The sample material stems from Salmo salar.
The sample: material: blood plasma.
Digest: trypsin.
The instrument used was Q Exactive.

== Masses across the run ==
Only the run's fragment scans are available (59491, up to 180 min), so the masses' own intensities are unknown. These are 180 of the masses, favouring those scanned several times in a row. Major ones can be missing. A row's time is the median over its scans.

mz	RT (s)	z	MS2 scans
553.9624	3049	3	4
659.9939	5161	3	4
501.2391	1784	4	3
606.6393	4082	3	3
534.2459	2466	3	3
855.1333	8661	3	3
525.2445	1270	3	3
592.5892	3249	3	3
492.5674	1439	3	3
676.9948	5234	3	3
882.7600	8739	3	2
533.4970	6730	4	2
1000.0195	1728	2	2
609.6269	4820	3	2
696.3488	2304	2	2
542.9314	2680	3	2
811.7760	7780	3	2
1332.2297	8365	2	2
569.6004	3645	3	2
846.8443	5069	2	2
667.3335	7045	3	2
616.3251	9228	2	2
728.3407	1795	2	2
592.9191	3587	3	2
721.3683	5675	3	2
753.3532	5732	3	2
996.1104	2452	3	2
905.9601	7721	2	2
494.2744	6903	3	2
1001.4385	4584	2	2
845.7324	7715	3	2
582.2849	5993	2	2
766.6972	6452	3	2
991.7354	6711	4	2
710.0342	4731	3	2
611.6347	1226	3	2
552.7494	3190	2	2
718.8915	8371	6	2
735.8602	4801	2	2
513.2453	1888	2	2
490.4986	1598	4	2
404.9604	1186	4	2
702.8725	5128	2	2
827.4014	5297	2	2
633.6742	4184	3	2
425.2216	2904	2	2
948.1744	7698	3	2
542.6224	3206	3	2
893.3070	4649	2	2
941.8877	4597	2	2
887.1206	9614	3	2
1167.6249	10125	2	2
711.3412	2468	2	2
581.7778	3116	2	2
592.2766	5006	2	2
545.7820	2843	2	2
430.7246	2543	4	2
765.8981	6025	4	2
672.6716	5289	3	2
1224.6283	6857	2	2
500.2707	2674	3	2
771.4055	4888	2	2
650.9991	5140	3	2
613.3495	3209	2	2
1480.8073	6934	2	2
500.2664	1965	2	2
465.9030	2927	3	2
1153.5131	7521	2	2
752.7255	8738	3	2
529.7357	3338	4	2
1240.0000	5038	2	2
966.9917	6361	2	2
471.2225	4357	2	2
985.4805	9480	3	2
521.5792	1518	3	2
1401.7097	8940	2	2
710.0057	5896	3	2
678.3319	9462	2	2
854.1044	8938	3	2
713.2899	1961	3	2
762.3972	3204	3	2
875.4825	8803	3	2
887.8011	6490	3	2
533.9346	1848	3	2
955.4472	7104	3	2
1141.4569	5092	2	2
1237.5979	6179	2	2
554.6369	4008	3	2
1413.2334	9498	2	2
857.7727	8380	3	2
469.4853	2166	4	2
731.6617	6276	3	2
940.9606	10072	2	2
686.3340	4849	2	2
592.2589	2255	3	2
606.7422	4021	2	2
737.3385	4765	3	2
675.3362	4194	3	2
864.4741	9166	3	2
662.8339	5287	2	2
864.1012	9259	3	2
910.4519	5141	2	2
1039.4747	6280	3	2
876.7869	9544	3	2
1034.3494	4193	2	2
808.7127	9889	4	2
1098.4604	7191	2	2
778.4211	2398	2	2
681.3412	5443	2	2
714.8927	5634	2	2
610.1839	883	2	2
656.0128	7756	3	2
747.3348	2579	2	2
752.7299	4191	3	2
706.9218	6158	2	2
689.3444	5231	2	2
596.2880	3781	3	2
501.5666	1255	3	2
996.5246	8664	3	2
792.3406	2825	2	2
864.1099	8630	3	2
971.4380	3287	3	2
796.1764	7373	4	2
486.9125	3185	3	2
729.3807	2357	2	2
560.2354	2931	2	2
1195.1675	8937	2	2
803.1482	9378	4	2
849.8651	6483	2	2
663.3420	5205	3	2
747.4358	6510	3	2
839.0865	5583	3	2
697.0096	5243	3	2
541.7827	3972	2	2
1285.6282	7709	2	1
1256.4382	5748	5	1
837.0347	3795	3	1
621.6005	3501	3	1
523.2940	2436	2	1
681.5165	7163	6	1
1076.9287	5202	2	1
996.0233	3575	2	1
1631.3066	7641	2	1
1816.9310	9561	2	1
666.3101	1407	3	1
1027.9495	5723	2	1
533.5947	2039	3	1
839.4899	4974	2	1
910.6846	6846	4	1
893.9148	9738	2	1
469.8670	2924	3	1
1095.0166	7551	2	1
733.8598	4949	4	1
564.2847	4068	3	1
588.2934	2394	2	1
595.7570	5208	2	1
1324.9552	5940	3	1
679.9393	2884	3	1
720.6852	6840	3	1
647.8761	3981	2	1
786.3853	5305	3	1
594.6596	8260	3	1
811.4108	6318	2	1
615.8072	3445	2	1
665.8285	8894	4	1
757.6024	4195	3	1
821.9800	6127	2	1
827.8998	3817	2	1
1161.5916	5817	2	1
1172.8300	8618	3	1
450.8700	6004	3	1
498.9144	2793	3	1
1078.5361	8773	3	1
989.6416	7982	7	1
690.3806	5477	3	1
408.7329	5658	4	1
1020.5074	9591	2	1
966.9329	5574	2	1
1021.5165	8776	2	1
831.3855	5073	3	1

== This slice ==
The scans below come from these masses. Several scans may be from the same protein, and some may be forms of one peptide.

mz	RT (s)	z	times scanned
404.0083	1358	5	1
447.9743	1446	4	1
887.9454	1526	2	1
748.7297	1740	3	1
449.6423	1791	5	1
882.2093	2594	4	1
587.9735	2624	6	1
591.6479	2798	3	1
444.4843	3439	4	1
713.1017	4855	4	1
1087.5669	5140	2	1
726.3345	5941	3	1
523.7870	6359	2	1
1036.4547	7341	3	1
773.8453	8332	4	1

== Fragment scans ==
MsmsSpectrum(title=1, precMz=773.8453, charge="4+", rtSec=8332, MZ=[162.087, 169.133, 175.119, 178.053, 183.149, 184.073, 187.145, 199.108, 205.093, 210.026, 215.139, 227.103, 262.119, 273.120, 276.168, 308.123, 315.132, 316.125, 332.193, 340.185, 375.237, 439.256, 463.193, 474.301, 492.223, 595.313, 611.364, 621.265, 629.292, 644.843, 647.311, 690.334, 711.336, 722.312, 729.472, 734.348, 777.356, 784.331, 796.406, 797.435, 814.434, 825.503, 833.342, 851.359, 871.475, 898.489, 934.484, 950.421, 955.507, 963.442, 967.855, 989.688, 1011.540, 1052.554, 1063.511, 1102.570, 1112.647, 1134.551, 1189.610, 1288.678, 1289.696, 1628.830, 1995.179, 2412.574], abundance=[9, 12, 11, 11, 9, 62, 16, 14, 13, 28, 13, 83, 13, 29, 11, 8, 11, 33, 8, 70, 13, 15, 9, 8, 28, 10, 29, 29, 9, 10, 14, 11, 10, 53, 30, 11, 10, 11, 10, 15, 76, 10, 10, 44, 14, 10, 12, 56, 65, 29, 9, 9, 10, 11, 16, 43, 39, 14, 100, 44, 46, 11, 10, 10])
Best match: ITSGYMMMTGMYYNAELAIVETEC(+57.02)NAK picked at isotope +1, probability 85%; another sequence or form, probability 15%
Source protein: Alpha-2-HS-glycoprotein 1 (ahsg1, A0A1S3KKE9)
Marked peaks:
187.145 → a2
215.139 → b2
332.193 → y3
492.223 → y4
621.265 → y5
722.312 → y6
784.331 → b7
833.342 → y7-H2O
851.359 → y7
950.421 → y8
1063.511 → y9
1134.551 → y10

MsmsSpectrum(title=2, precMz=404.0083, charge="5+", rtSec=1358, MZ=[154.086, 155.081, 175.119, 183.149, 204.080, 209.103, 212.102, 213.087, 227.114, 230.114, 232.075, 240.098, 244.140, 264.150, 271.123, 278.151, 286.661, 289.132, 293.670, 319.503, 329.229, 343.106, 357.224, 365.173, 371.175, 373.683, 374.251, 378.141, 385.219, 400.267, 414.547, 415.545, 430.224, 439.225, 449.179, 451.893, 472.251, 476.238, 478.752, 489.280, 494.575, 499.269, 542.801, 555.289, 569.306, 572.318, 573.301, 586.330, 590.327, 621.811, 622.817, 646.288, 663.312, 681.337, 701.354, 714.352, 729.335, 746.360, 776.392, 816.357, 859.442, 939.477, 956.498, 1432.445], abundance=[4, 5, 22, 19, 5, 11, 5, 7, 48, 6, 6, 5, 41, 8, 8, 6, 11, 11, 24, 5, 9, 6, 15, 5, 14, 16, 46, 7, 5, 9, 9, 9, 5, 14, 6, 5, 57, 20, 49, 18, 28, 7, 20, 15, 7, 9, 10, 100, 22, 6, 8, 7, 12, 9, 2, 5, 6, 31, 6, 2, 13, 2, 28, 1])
Best match: SRIDTQAC(+57.02)KPLC(+57.02)PDKAR, probability 99%
Source protein: Alpha-2-HS-glycoprotein 1 (ahsg1, A0A1S3KKE9)
Marked peaks:
175.119 → y1
204.080 → internal AC(+57.02)-CO
212.102 → internal TQ-H2O
213.087 → internal PD
227.114 → b2-NH3
230.114 → internal TQ
232.075 → internal AC(+57.02)
244.140 → b2
278.151 → b5-H2O^2
289.132 → internal C(+57.02)K
293.670 → y5^2
319.503 → y8^3
329.229 → a3
357.224 → b3
365.173 → y6-NH3^2
371.175 → internal PLC(+57.02)
373.683 → y6^2
374.251 → y3
385.219 → internal RID
415.545 → y10^3
430.224 → y7^2
439.225 → y11^3
472.251 → b4
478.752 → y8^2
489.280 → y4
499.269 → internal C(+57.02)KPL
542.801 → y9^2
555.289 → b5-H2O
569.306 → y5-NH3
573.301 → b5
586.330 → y5
622.817 → y10^2
701.354 → b6
729.335 → y6-NH3
746.360 → y6
859.442 → y7
939.477 → y8-NH3
956.498 → y8

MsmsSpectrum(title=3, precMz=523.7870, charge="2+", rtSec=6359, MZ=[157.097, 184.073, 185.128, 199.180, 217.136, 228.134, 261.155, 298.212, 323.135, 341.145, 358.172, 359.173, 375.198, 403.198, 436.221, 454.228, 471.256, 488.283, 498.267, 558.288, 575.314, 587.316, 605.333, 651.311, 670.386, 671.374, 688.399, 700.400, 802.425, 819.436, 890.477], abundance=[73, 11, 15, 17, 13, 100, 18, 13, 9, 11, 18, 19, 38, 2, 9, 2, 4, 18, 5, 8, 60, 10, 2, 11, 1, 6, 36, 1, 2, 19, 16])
Best match: (+43.01)-LAMLSINNK, probability 90%
Source protein: Alpha-2-HS-glycoprotein 1 (ahsg1, A0A1S3KKE9)
Marked peaks:
157.097 → b1
228.134 → b2
261.155 → y2
358.172 → y3-NH3
359.173 → b3
375.198 → y3
403.198 → internal AMLS
471.256 → y4-NH3
488.283 → y4
558.288 → y5-NH3
575.314 → y5
670.386 → y6-H2O
671.374 → y6-NH3
688.399 → y6
819.436 → y7
890.477 → y8

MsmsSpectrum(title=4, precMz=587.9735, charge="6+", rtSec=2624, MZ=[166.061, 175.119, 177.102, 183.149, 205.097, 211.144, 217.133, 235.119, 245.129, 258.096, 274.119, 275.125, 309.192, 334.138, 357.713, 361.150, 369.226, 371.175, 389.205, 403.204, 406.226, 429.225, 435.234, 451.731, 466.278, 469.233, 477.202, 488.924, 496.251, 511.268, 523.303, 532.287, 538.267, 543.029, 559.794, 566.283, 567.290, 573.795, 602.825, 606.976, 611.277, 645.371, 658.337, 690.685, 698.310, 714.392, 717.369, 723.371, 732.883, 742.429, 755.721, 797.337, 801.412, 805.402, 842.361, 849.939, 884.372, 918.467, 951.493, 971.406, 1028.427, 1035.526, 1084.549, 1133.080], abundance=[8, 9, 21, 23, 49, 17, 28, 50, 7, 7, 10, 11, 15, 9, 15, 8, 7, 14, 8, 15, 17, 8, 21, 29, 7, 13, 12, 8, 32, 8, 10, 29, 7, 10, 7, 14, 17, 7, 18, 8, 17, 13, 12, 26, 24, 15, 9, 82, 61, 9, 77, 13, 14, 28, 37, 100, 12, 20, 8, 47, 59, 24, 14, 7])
Best match: IPPSIHPLC(+57.02)PFPPPHHPHPYPRPHGHGPPPR, probability 98%
Source protein: Alpha-2-HS-glycoprotein 1 (ahsg1, A0A1S3KKE9)
Marked peaks:
175.119 → y1
183.149 → a2
211.144 → b2
369.226 → y3
371.175 → internal PLC(+57.02)
429.225 → internal PPPH
435.234 → internal PSIH
466.278 → y4
469.233 → internal PPHH
488.924 → y13^3
523.303 → y5
532.287 → internal PPSIH
566.283 → internal PPPHH
602.825 → y11^2
645.371 → b6
658.337 → y17^3
690.685 → y18^3
732.883 → y13^2
742.429 → b7
801.412 → y14^2
849.939 → y15^2
918.467 → y16^2
951.493 → y9
1035.526 → y18^2
1084.549 → b29^3

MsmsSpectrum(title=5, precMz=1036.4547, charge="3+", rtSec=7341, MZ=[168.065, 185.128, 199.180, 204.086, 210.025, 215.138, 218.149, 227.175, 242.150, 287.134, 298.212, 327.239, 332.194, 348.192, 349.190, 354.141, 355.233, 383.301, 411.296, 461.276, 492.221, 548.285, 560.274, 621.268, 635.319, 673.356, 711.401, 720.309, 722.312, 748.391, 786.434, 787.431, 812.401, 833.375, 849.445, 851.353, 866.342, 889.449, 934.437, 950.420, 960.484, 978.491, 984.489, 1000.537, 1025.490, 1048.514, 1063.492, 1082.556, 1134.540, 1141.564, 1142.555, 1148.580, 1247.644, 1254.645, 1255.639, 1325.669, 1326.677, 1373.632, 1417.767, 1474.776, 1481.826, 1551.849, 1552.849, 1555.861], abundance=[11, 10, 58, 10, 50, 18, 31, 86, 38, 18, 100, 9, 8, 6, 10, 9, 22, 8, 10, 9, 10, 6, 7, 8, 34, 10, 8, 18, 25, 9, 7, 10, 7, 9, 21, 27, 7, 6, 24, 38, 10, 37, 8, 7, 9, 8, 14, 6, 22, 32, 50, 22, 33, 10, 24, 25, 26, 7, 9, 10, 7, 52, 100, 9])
Best match: ITSGYM(+15.99)MMTGMYYNAELAIVETEC(+57.02)NAK, probability 25%; ITSGYMM(+15.99)MTGMYYNAELAIVETEC(+57.02)NAK, probability 25%; ITSGYMMM(+15.99)TGMYYNAELAIVETEC(+57.02)NAK, probability 20%; ITSGYMMMTGM(+15.99)YYNAELAIVETEC(+57.02)NAK, probability 15%
These differ only in where the modification sits.
Source protein: Alpha-2-HS-glycoprotein 1 (ahsg1, A0A1S3KKE9)
Marked peaks for the leading candidate:
215.138 → b2
218.149 → y2
332.194 → y3
492.221 → y4
621.268 → y5
722.312 → y6
851.353 → y7
950.420 → y8
1134.540 → y10

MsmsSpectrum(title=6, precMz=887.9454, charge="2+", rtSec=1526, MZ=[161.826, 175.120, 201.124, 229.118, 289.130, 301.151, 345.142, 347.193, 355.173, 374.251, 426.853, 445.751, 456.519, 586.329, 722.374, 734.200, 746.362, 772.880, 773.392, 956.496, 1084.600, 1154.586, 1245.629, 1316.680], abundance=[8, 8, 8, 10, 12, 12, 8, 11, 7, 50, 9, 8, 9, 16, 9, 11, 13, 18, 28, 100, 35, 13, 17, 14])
Best match: IDTQAC(+57.02)KPLC(+57.02)PDKAR picked at isotope +2, probability 99%
Source protein: Alpha-2-HS-glycoprotein 1 (ahsg1, A0A1S3KKE9)
Marked peaks:
175.120 → y1
201.124 → a2
229.118 → b2
289.130 → internal C(+57.02)K
301.151 → internal TQA
345.142 → internal DTQ
374.251 → y3
586.329 → y5
722.374 → y12^2
746.362 → y6
772.880 → y13^2
956.496 → y8
1084.600 → y9

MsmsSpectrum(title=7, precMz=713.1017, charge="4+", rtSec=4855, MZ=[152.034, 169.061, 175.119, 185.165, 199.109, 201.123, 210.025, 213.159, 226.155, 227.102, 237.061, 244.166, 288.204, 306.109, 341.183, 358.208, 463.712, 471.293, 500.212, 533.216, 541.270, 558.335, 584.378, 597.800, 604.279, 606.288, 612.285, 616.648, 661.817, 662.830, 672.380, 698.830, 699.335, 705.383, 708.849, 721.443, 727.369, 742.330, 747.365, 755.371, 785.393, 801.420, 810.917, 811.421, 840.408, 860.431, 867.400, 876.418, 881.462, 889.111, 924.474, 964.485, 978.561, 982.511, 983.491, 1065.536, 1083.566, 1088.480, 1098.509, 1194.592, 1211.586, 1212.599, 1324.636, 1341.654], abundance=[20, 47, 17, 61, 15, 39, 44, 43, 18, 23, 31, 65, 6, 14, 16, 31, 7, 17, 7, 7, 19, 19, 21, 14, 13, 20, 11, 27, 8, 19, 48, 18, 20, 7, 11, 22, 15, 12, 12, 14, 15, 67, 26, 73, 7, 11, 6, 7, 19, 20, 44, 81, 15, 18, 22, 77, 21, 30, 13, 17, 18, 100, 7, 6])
Best match: GQSDC(+57.02)KLHLELDLQETTC(+57.02)HIINPK, probability 99%
Source protein: Alpha-2-HS-glycoprotein 1 (ahsg1, A0A1S3KKE9)
Marked peaks:
169.061 → b2-NH3
226.155 → y2-H2O
244.166 → y2
341.183 → y3-NH3
358.208 → y3
463.712 → b8^2
471.293 → y4
584.378 → y5
597.800 → y10-H2O^2
698.830 → b12^2
699.335 → b12^2 M+1
708.849 → prec-NH3^4
721.443 → y6
727.369 → y12^2
755.371 → b13^2
881.462 → y7
982.511 → y8
1065.536 → y9-H2O
1083.566 → y9
1194.592 → y10-H2O
1212.599 → y10

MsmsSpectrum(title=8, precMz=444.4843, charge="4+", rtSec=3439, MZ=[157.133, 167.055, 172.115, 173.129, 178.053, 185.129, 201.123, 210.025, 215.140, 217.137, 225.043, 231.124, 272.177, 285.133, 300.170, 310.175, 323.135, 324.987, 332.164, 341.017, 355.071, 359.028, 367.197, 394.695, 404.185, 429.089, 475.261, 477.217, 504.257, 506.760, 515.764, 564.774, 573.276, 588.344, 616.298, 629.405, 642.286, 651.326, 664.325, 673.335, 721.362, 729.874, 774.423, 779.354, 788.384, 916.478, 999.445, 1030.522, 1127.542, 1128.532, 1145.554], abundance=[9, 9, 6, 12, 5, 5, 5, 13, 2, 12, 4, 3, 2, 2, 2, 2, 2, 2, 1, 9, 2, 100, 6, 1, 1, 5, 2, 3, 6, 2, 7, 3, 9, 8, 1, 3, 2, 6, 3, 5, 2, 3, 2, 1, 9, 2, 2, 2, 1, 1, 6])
Best match: LAMLSIN(+0.98)NKHFHGYK picked at isotope +1, probability 90%
Source protein: Alpha-2-HS-glycoprotein 1 (ahsg1, A0A1S3KKE9)
Marked peaks:
157.133 → a2
185.129 → b2
310.175 → y2
332.164 → internal MLS
367.197 → y3
394.695 → y6^2
504.257 → y4
515.764 → y8^2
573.276 → y9^2
651.326 → y5
664.325 → y11-H2O^2
673.335 → y11^2
721.362 → y12-NH3^2
729.874 → y12^2
788.384 → y6
916.478 → y7
1030.522 → y8
1145.554 → y9

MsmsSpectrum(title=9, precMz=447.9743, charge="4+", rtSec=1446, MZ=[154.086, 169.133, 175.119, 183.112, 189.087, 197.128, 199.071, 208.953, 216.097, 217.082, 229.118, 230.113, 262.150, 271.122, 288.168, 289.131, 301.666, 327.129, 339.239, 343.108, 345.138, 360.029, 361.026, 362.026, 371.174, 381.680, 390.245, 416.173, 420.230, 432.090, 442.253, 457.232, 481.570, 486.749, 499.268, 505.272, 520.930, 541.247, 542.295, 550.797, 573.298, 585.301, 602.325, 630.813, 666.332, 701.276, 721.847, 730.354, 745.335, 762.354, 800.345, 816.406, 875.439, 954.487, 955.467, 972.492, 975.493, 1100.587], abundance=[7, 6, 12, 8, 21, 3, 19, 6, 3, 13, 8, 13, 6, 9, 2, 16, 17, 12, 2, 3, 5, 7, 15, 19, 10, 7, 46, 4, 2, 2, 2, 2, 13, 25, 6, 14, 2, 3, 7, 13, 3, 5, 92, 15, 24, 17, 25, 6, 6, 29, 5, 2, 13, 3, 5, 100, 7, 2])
Best match: no confident match

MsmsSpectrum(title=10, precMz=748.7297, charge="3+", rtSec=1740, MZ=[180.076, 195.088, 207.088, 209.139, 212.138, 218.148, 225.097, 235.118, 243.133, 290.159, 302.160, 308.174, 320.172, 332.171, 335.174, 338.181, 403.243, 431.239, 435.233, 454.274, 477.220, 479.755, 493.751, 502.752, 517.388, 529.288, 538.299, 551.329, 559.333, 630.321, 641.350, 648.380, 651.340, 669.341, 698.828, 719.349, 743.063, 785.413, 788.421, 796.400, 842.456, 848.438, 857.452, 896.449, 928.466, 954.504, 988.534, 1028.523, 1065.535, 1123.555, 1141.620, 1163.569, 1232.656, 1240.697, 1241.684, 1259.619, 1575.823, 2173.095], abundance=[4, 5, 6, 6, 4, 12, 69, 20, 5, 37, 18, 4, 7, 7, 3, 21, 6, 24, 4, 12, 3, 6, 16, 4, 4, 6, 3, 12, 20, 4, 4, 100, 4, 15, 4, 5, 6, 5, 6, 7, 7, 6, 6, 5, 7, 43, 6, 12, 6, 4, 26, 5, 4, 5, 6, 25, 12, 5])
Best match: HSLPPHPTHVLGEGHPPHVKA, probability 99%
Source protein: Alpha-2-HS-glycoprotein 1 (ahsg1, A0A1S3KKE9)
Marked peaks:
195.088 → internal GH
207.088 → b2-H2O
218.148 → y2
225.097 → b2
235.118 → internal PH
320.172 → b3-H2O
332.171 → internal PPH
335.174 → b6^2
338.181 → b3
431.239 → internal PPHV
435.233 → b4
454.274 → y4
493.751 → b9-H2O^2
502.752 → b9^2
551.329 → y5
559.333 → internal PPHVK
641.350 → a6
648.380 → y6
651.340 → b6-H2O
669.341 → b6
743.063 → prec-NH3^3
788.421 → y15^2
842.456 → y8
848.438 → y16-NH3^2
1028.523 → y10
1141.620 → y11
1575.823 → y15

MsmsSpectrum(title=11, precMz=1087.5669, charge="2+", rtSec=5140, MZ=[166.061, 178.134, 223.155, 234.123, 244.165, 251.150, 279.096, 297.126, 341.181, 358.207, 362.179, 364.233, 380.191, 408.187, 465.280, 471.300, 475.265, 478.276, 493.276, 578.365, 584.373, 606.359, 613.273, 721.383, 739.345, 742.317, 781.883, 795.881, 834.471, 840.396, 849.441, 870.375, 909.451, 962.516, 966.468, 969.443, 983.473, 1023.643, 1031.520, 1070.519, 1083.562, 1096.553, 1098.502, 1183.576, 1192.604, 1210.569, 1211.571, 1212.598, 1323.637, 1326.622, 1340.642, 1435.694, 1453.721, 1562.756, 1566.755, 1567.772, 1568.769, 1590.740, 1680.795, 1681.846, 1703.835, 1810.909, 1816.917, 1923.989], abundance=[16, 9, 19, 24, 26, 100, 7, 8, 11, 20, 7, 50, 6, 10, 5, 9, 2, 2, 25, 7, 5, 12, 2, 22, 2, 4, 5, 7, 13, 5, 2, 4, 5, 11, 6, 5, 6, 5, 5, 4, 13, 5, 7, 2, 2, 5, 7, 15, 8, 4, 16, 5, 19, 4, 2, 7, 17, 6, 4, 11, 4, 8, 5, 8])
Against scan 7, the neutral mass is about 675.26 Da lighter. Shared peaks include that scan's y2, y3, y5, y9 and y10.
Best match: LHLELDLQETTC(+57.02)HIINPK, probability 99%
Source protein: Alpha-2-HS-glycoprotein 1 (ahsg1, A0A1S3KKE9)
Marked peaks:
223.155 → a2
244.165 → y2
251.150 → b2
341.181 → y3-NH3
358.207 → y3
362.179 → internal HLE-H2O
364.233 → b3
380.191 → internal HLE
465.280 → a4
475.265 → b4-H2O
478.276 → internal HIIN
493.276 → b4
578.365 → a5
584.373 → y5
606.359 → b5
721.383 → b6
795.881 → b13^2
834.471 → b7
962.516 → b8
1083.562 → y9
1192.604 → b10
1212.598 → y10
1323.637 → y11-NH3
1340.642 → y11
1435.694 → b12-H2O
1562.756 → a13
1568.769 → y13
1590.740 → b13
1681.846 → y14
1703.835 → b14
1810.909 → y15
1816.917 → b15
1923.989 → y16

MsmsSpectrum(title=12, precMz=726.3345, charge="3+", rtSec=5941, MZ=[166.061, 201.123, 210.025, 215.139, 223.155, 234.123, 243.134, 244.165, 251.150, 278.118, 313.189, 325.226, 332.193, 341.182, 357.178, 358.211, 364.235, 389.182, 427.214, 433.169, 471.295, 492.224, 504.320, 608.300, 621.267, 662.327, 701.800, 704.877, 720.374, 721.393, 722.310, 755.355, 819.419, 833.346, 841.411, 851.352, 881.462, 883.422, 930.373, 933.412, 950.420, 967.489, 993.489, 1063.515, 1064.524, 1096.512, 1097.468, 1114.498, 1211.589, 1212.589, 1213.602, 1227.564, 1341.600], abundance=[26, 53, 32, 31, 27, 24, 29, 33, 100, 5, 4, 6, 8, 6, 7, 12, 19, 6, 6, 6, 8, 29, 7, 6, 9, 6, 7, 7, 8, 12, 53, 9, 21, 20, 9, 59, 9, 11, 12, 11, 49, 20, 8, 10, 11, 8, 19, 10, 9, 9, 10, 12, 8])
Best match: TGMYYNAELAIVETEC(+57.02)NAK, probability 90%
Source protein: Alpha-2-HS-glycoprotein 1 (ahsg1, A0A1S3KKE9)
Marked peaks:
201.123 → y2-NH3
332.193 → y3
492.224 → y4
621.267 → y5
722.310 → y6
833.346 → y7-H2O
851.352 → y7
930.373 → b8
933.412 → y8-NH3
950.420 → y8
1063.515 → y9
1064.524 → y9 M+1
1097.468 → b10-NH3
1114.498 → b10
1227.564 → b11

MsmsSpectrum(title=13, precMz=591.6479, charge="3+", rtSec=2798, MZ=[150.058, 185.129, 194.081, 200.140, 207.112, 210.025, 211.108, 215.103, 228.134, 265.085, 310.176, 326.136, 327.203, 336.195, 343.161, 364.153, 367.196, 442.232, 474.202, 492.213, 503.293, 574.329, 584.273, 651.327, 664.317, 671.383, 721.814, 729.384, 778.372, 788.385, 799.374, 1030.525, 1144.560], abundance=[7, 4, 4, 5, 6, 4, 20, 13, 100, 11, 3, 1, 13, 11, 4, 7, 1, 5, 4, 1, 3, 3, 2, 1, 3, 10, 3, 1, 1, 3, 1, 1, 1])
Best match: LAMLSINNKHFHGYK, probability 90%
Source protein: Alpha-2-HS-glycoprotein 1 (ahsg1, A0A1S3KKE9)
Marked peaks:
185.129 → b2
310.176 → y2
367.196 → y3
651.327 → y5
729.384 → y12^2
788.385 → y6
1030.525 → y8
1144.560 → y9

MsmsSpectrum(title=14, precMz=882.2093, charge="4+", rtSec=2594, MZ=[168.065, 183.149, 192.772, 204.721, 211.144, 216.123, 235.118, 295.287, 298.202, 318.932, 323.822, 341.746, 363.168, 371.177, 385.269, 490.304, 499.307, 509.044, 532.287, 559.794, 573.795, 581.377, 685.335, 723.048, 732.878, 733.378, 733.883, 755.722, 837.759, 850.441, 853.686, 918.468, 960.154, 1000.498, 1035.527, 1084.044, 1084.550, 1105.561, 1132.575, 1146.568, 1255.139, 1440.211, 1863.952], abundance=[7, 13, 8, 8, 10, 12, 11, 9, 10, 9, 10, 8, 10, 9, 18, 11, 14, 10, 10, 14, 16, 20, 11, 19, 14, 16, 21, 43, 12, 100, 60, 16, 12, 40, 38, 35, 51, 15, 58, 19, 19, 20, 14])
Best match: IPPSIHPLC(+57.02)PFPPPHHPHPYPRPHGHGPPPR picked at isotope +3, probability 90%
Source protein: Alpha-2-HS-glycoprotein 1 (ahsg1, A0A1S3KKE9)
Marked peaks:
183.149 → a2
211.144 → b2
371.177 → internal PLC(+57.02)
490.304 → b5-H2O
532.287 → internal PPSIH
732.878 → y13^2
733.378 → y13^2 M+1
733.883 → y13^2 M+2
918.468 → y16^2
960.154 → y25^3
1035.527 → y18^2
1084.044 → y19^2
1084.550 → b29^3
1132.575 → y20^2

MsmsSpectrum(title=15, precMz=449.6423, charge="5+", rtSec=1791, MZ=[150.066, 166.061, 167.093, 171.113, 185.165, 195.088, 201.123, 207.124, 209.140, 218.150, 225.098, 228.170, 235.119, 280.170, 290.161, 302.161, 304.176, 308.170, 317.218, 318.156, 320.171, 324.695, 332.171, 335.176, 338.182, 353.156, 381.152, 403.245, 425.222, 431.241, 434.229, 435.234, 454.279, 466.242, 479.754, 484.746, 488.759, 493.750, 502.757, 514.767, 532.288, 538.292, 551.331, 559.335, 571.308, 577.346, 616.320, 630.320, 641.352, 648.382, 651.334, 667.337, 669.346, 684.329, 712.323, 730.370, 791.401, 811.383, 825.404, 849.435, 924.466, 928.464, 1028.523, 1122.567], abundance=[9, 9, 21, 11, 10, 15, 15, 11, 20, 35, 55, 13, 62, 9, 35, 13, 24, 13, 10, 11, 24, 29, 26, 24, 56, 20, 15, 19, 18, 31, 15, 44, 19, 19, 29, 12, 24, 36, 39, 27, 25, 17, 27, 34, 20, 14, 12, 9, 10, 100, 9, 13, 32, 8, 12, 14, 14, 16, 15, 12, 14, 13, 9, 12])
The same neutral mass as scan 10, at another charge. The peaks in common include scan 10's b6, b6^2, b9^2, y2, y4, y5, y6 and y10.
Best match: HSLPPHPTHVLGEGHPPHVKA, probability 99%
Source protein: Alpha-2-HS-glycoprotein 1 (ahsg1, A0A1S3KKE9)
Marked peaks:
167.093 → internal GH-CO
171.113 → internal LG
195.088 → internal GH
201.123 → y2-NH3
207.124 → internal PH-CO
218.150 → y2
225.098 → b2
228.170 → internal VK
235.119 → internal PH
317.218 → y3
320.171 → b3-H2O
324.695 → y6^2
332.171 → internal PPH
335.176 → b6^2
338.182 → b3
381.152 → internal GEGH
425.222 → b8-H2O^2
431.241 → internal PPHV
434.229 → b8^2
435.234 → b4
454.279 → y4
493.750 → b9-H2O^2
502.757 → b9^2
514.767 → y10^2
532.288 → b5
551.331 → y5
559.335 → internal PPHVK
571.308 → y11^2
641.352 → a6
648.382 → y6
651.334 → b6-H2O
669.346 → b6
730.370 → b14^2
849.435 → b8-H2O
1028.523 → y10

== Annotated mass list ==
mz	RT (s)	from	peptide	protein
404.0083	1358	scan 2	SRIDTQAC(+57.02)KPLC(+57.02)PDKAR	ahsg1
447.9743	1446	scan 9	unknown	-
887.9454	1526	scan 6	IDTQAC(+57.02)KPLC(+57.02)PDKAR picked at isotope +2	ahsg1
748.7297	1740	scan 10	HSLPPHPTHVLGEGHPPHVKA	ahsg1
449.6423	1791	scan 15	HSLPPHPTHVLGEGHPPHVKA	ahsg1
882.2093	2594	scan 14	IPPSIHPLC(+57.02)PFPPPHHPHPYPRPHGHGPPPR picked at isotope +3	ahsg1
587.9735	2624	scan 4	IPPSIHPLC(+57.02)PFPPPHHPHPYPRPHGHGPPPR	ahsg1
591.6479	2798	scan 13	LAMLSINNKHFHGYK	ahsg1
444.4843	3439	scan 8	LAMLSIN(+0.98)NKHFHGYK picked at isotope +1	ahsg1
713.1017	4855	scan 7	GQSDC(+57.02)KLHLELDLQETTC(+57.02)HIINPK	ahsg1
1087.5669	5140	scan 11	LHLELDLQETTC(+57.02)HIINPK	ahsg1
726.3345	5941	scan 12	TGMYYNAELAIVETEC(+57.02)NAK	ahsg1
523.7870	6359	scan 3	(+43.01)-LAMLSINNK	ahsg1
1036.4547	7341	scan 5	ITSGYM(+15.99)MMTGMYYNAELAIVETEC(+57.02)NAK (site uncertain)	ahsg1
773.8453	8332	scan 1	ITSGYMMMTGMYYNAELAIVETEC(+57.02)NAK picked at isotope +1	ahsg1

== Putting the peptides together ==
- Scans 1, 2, 3, 4, 5, 6, 7, 8, 10, 11, 12, 13, 14 and 15: 10 peptides of Alpha-2-HS-glycoprotein 1 (ahsg1, A0A1S3KKE9). These scans cover residues 47-61, 75-98, 192-235 and 346-397 of its 397 residues.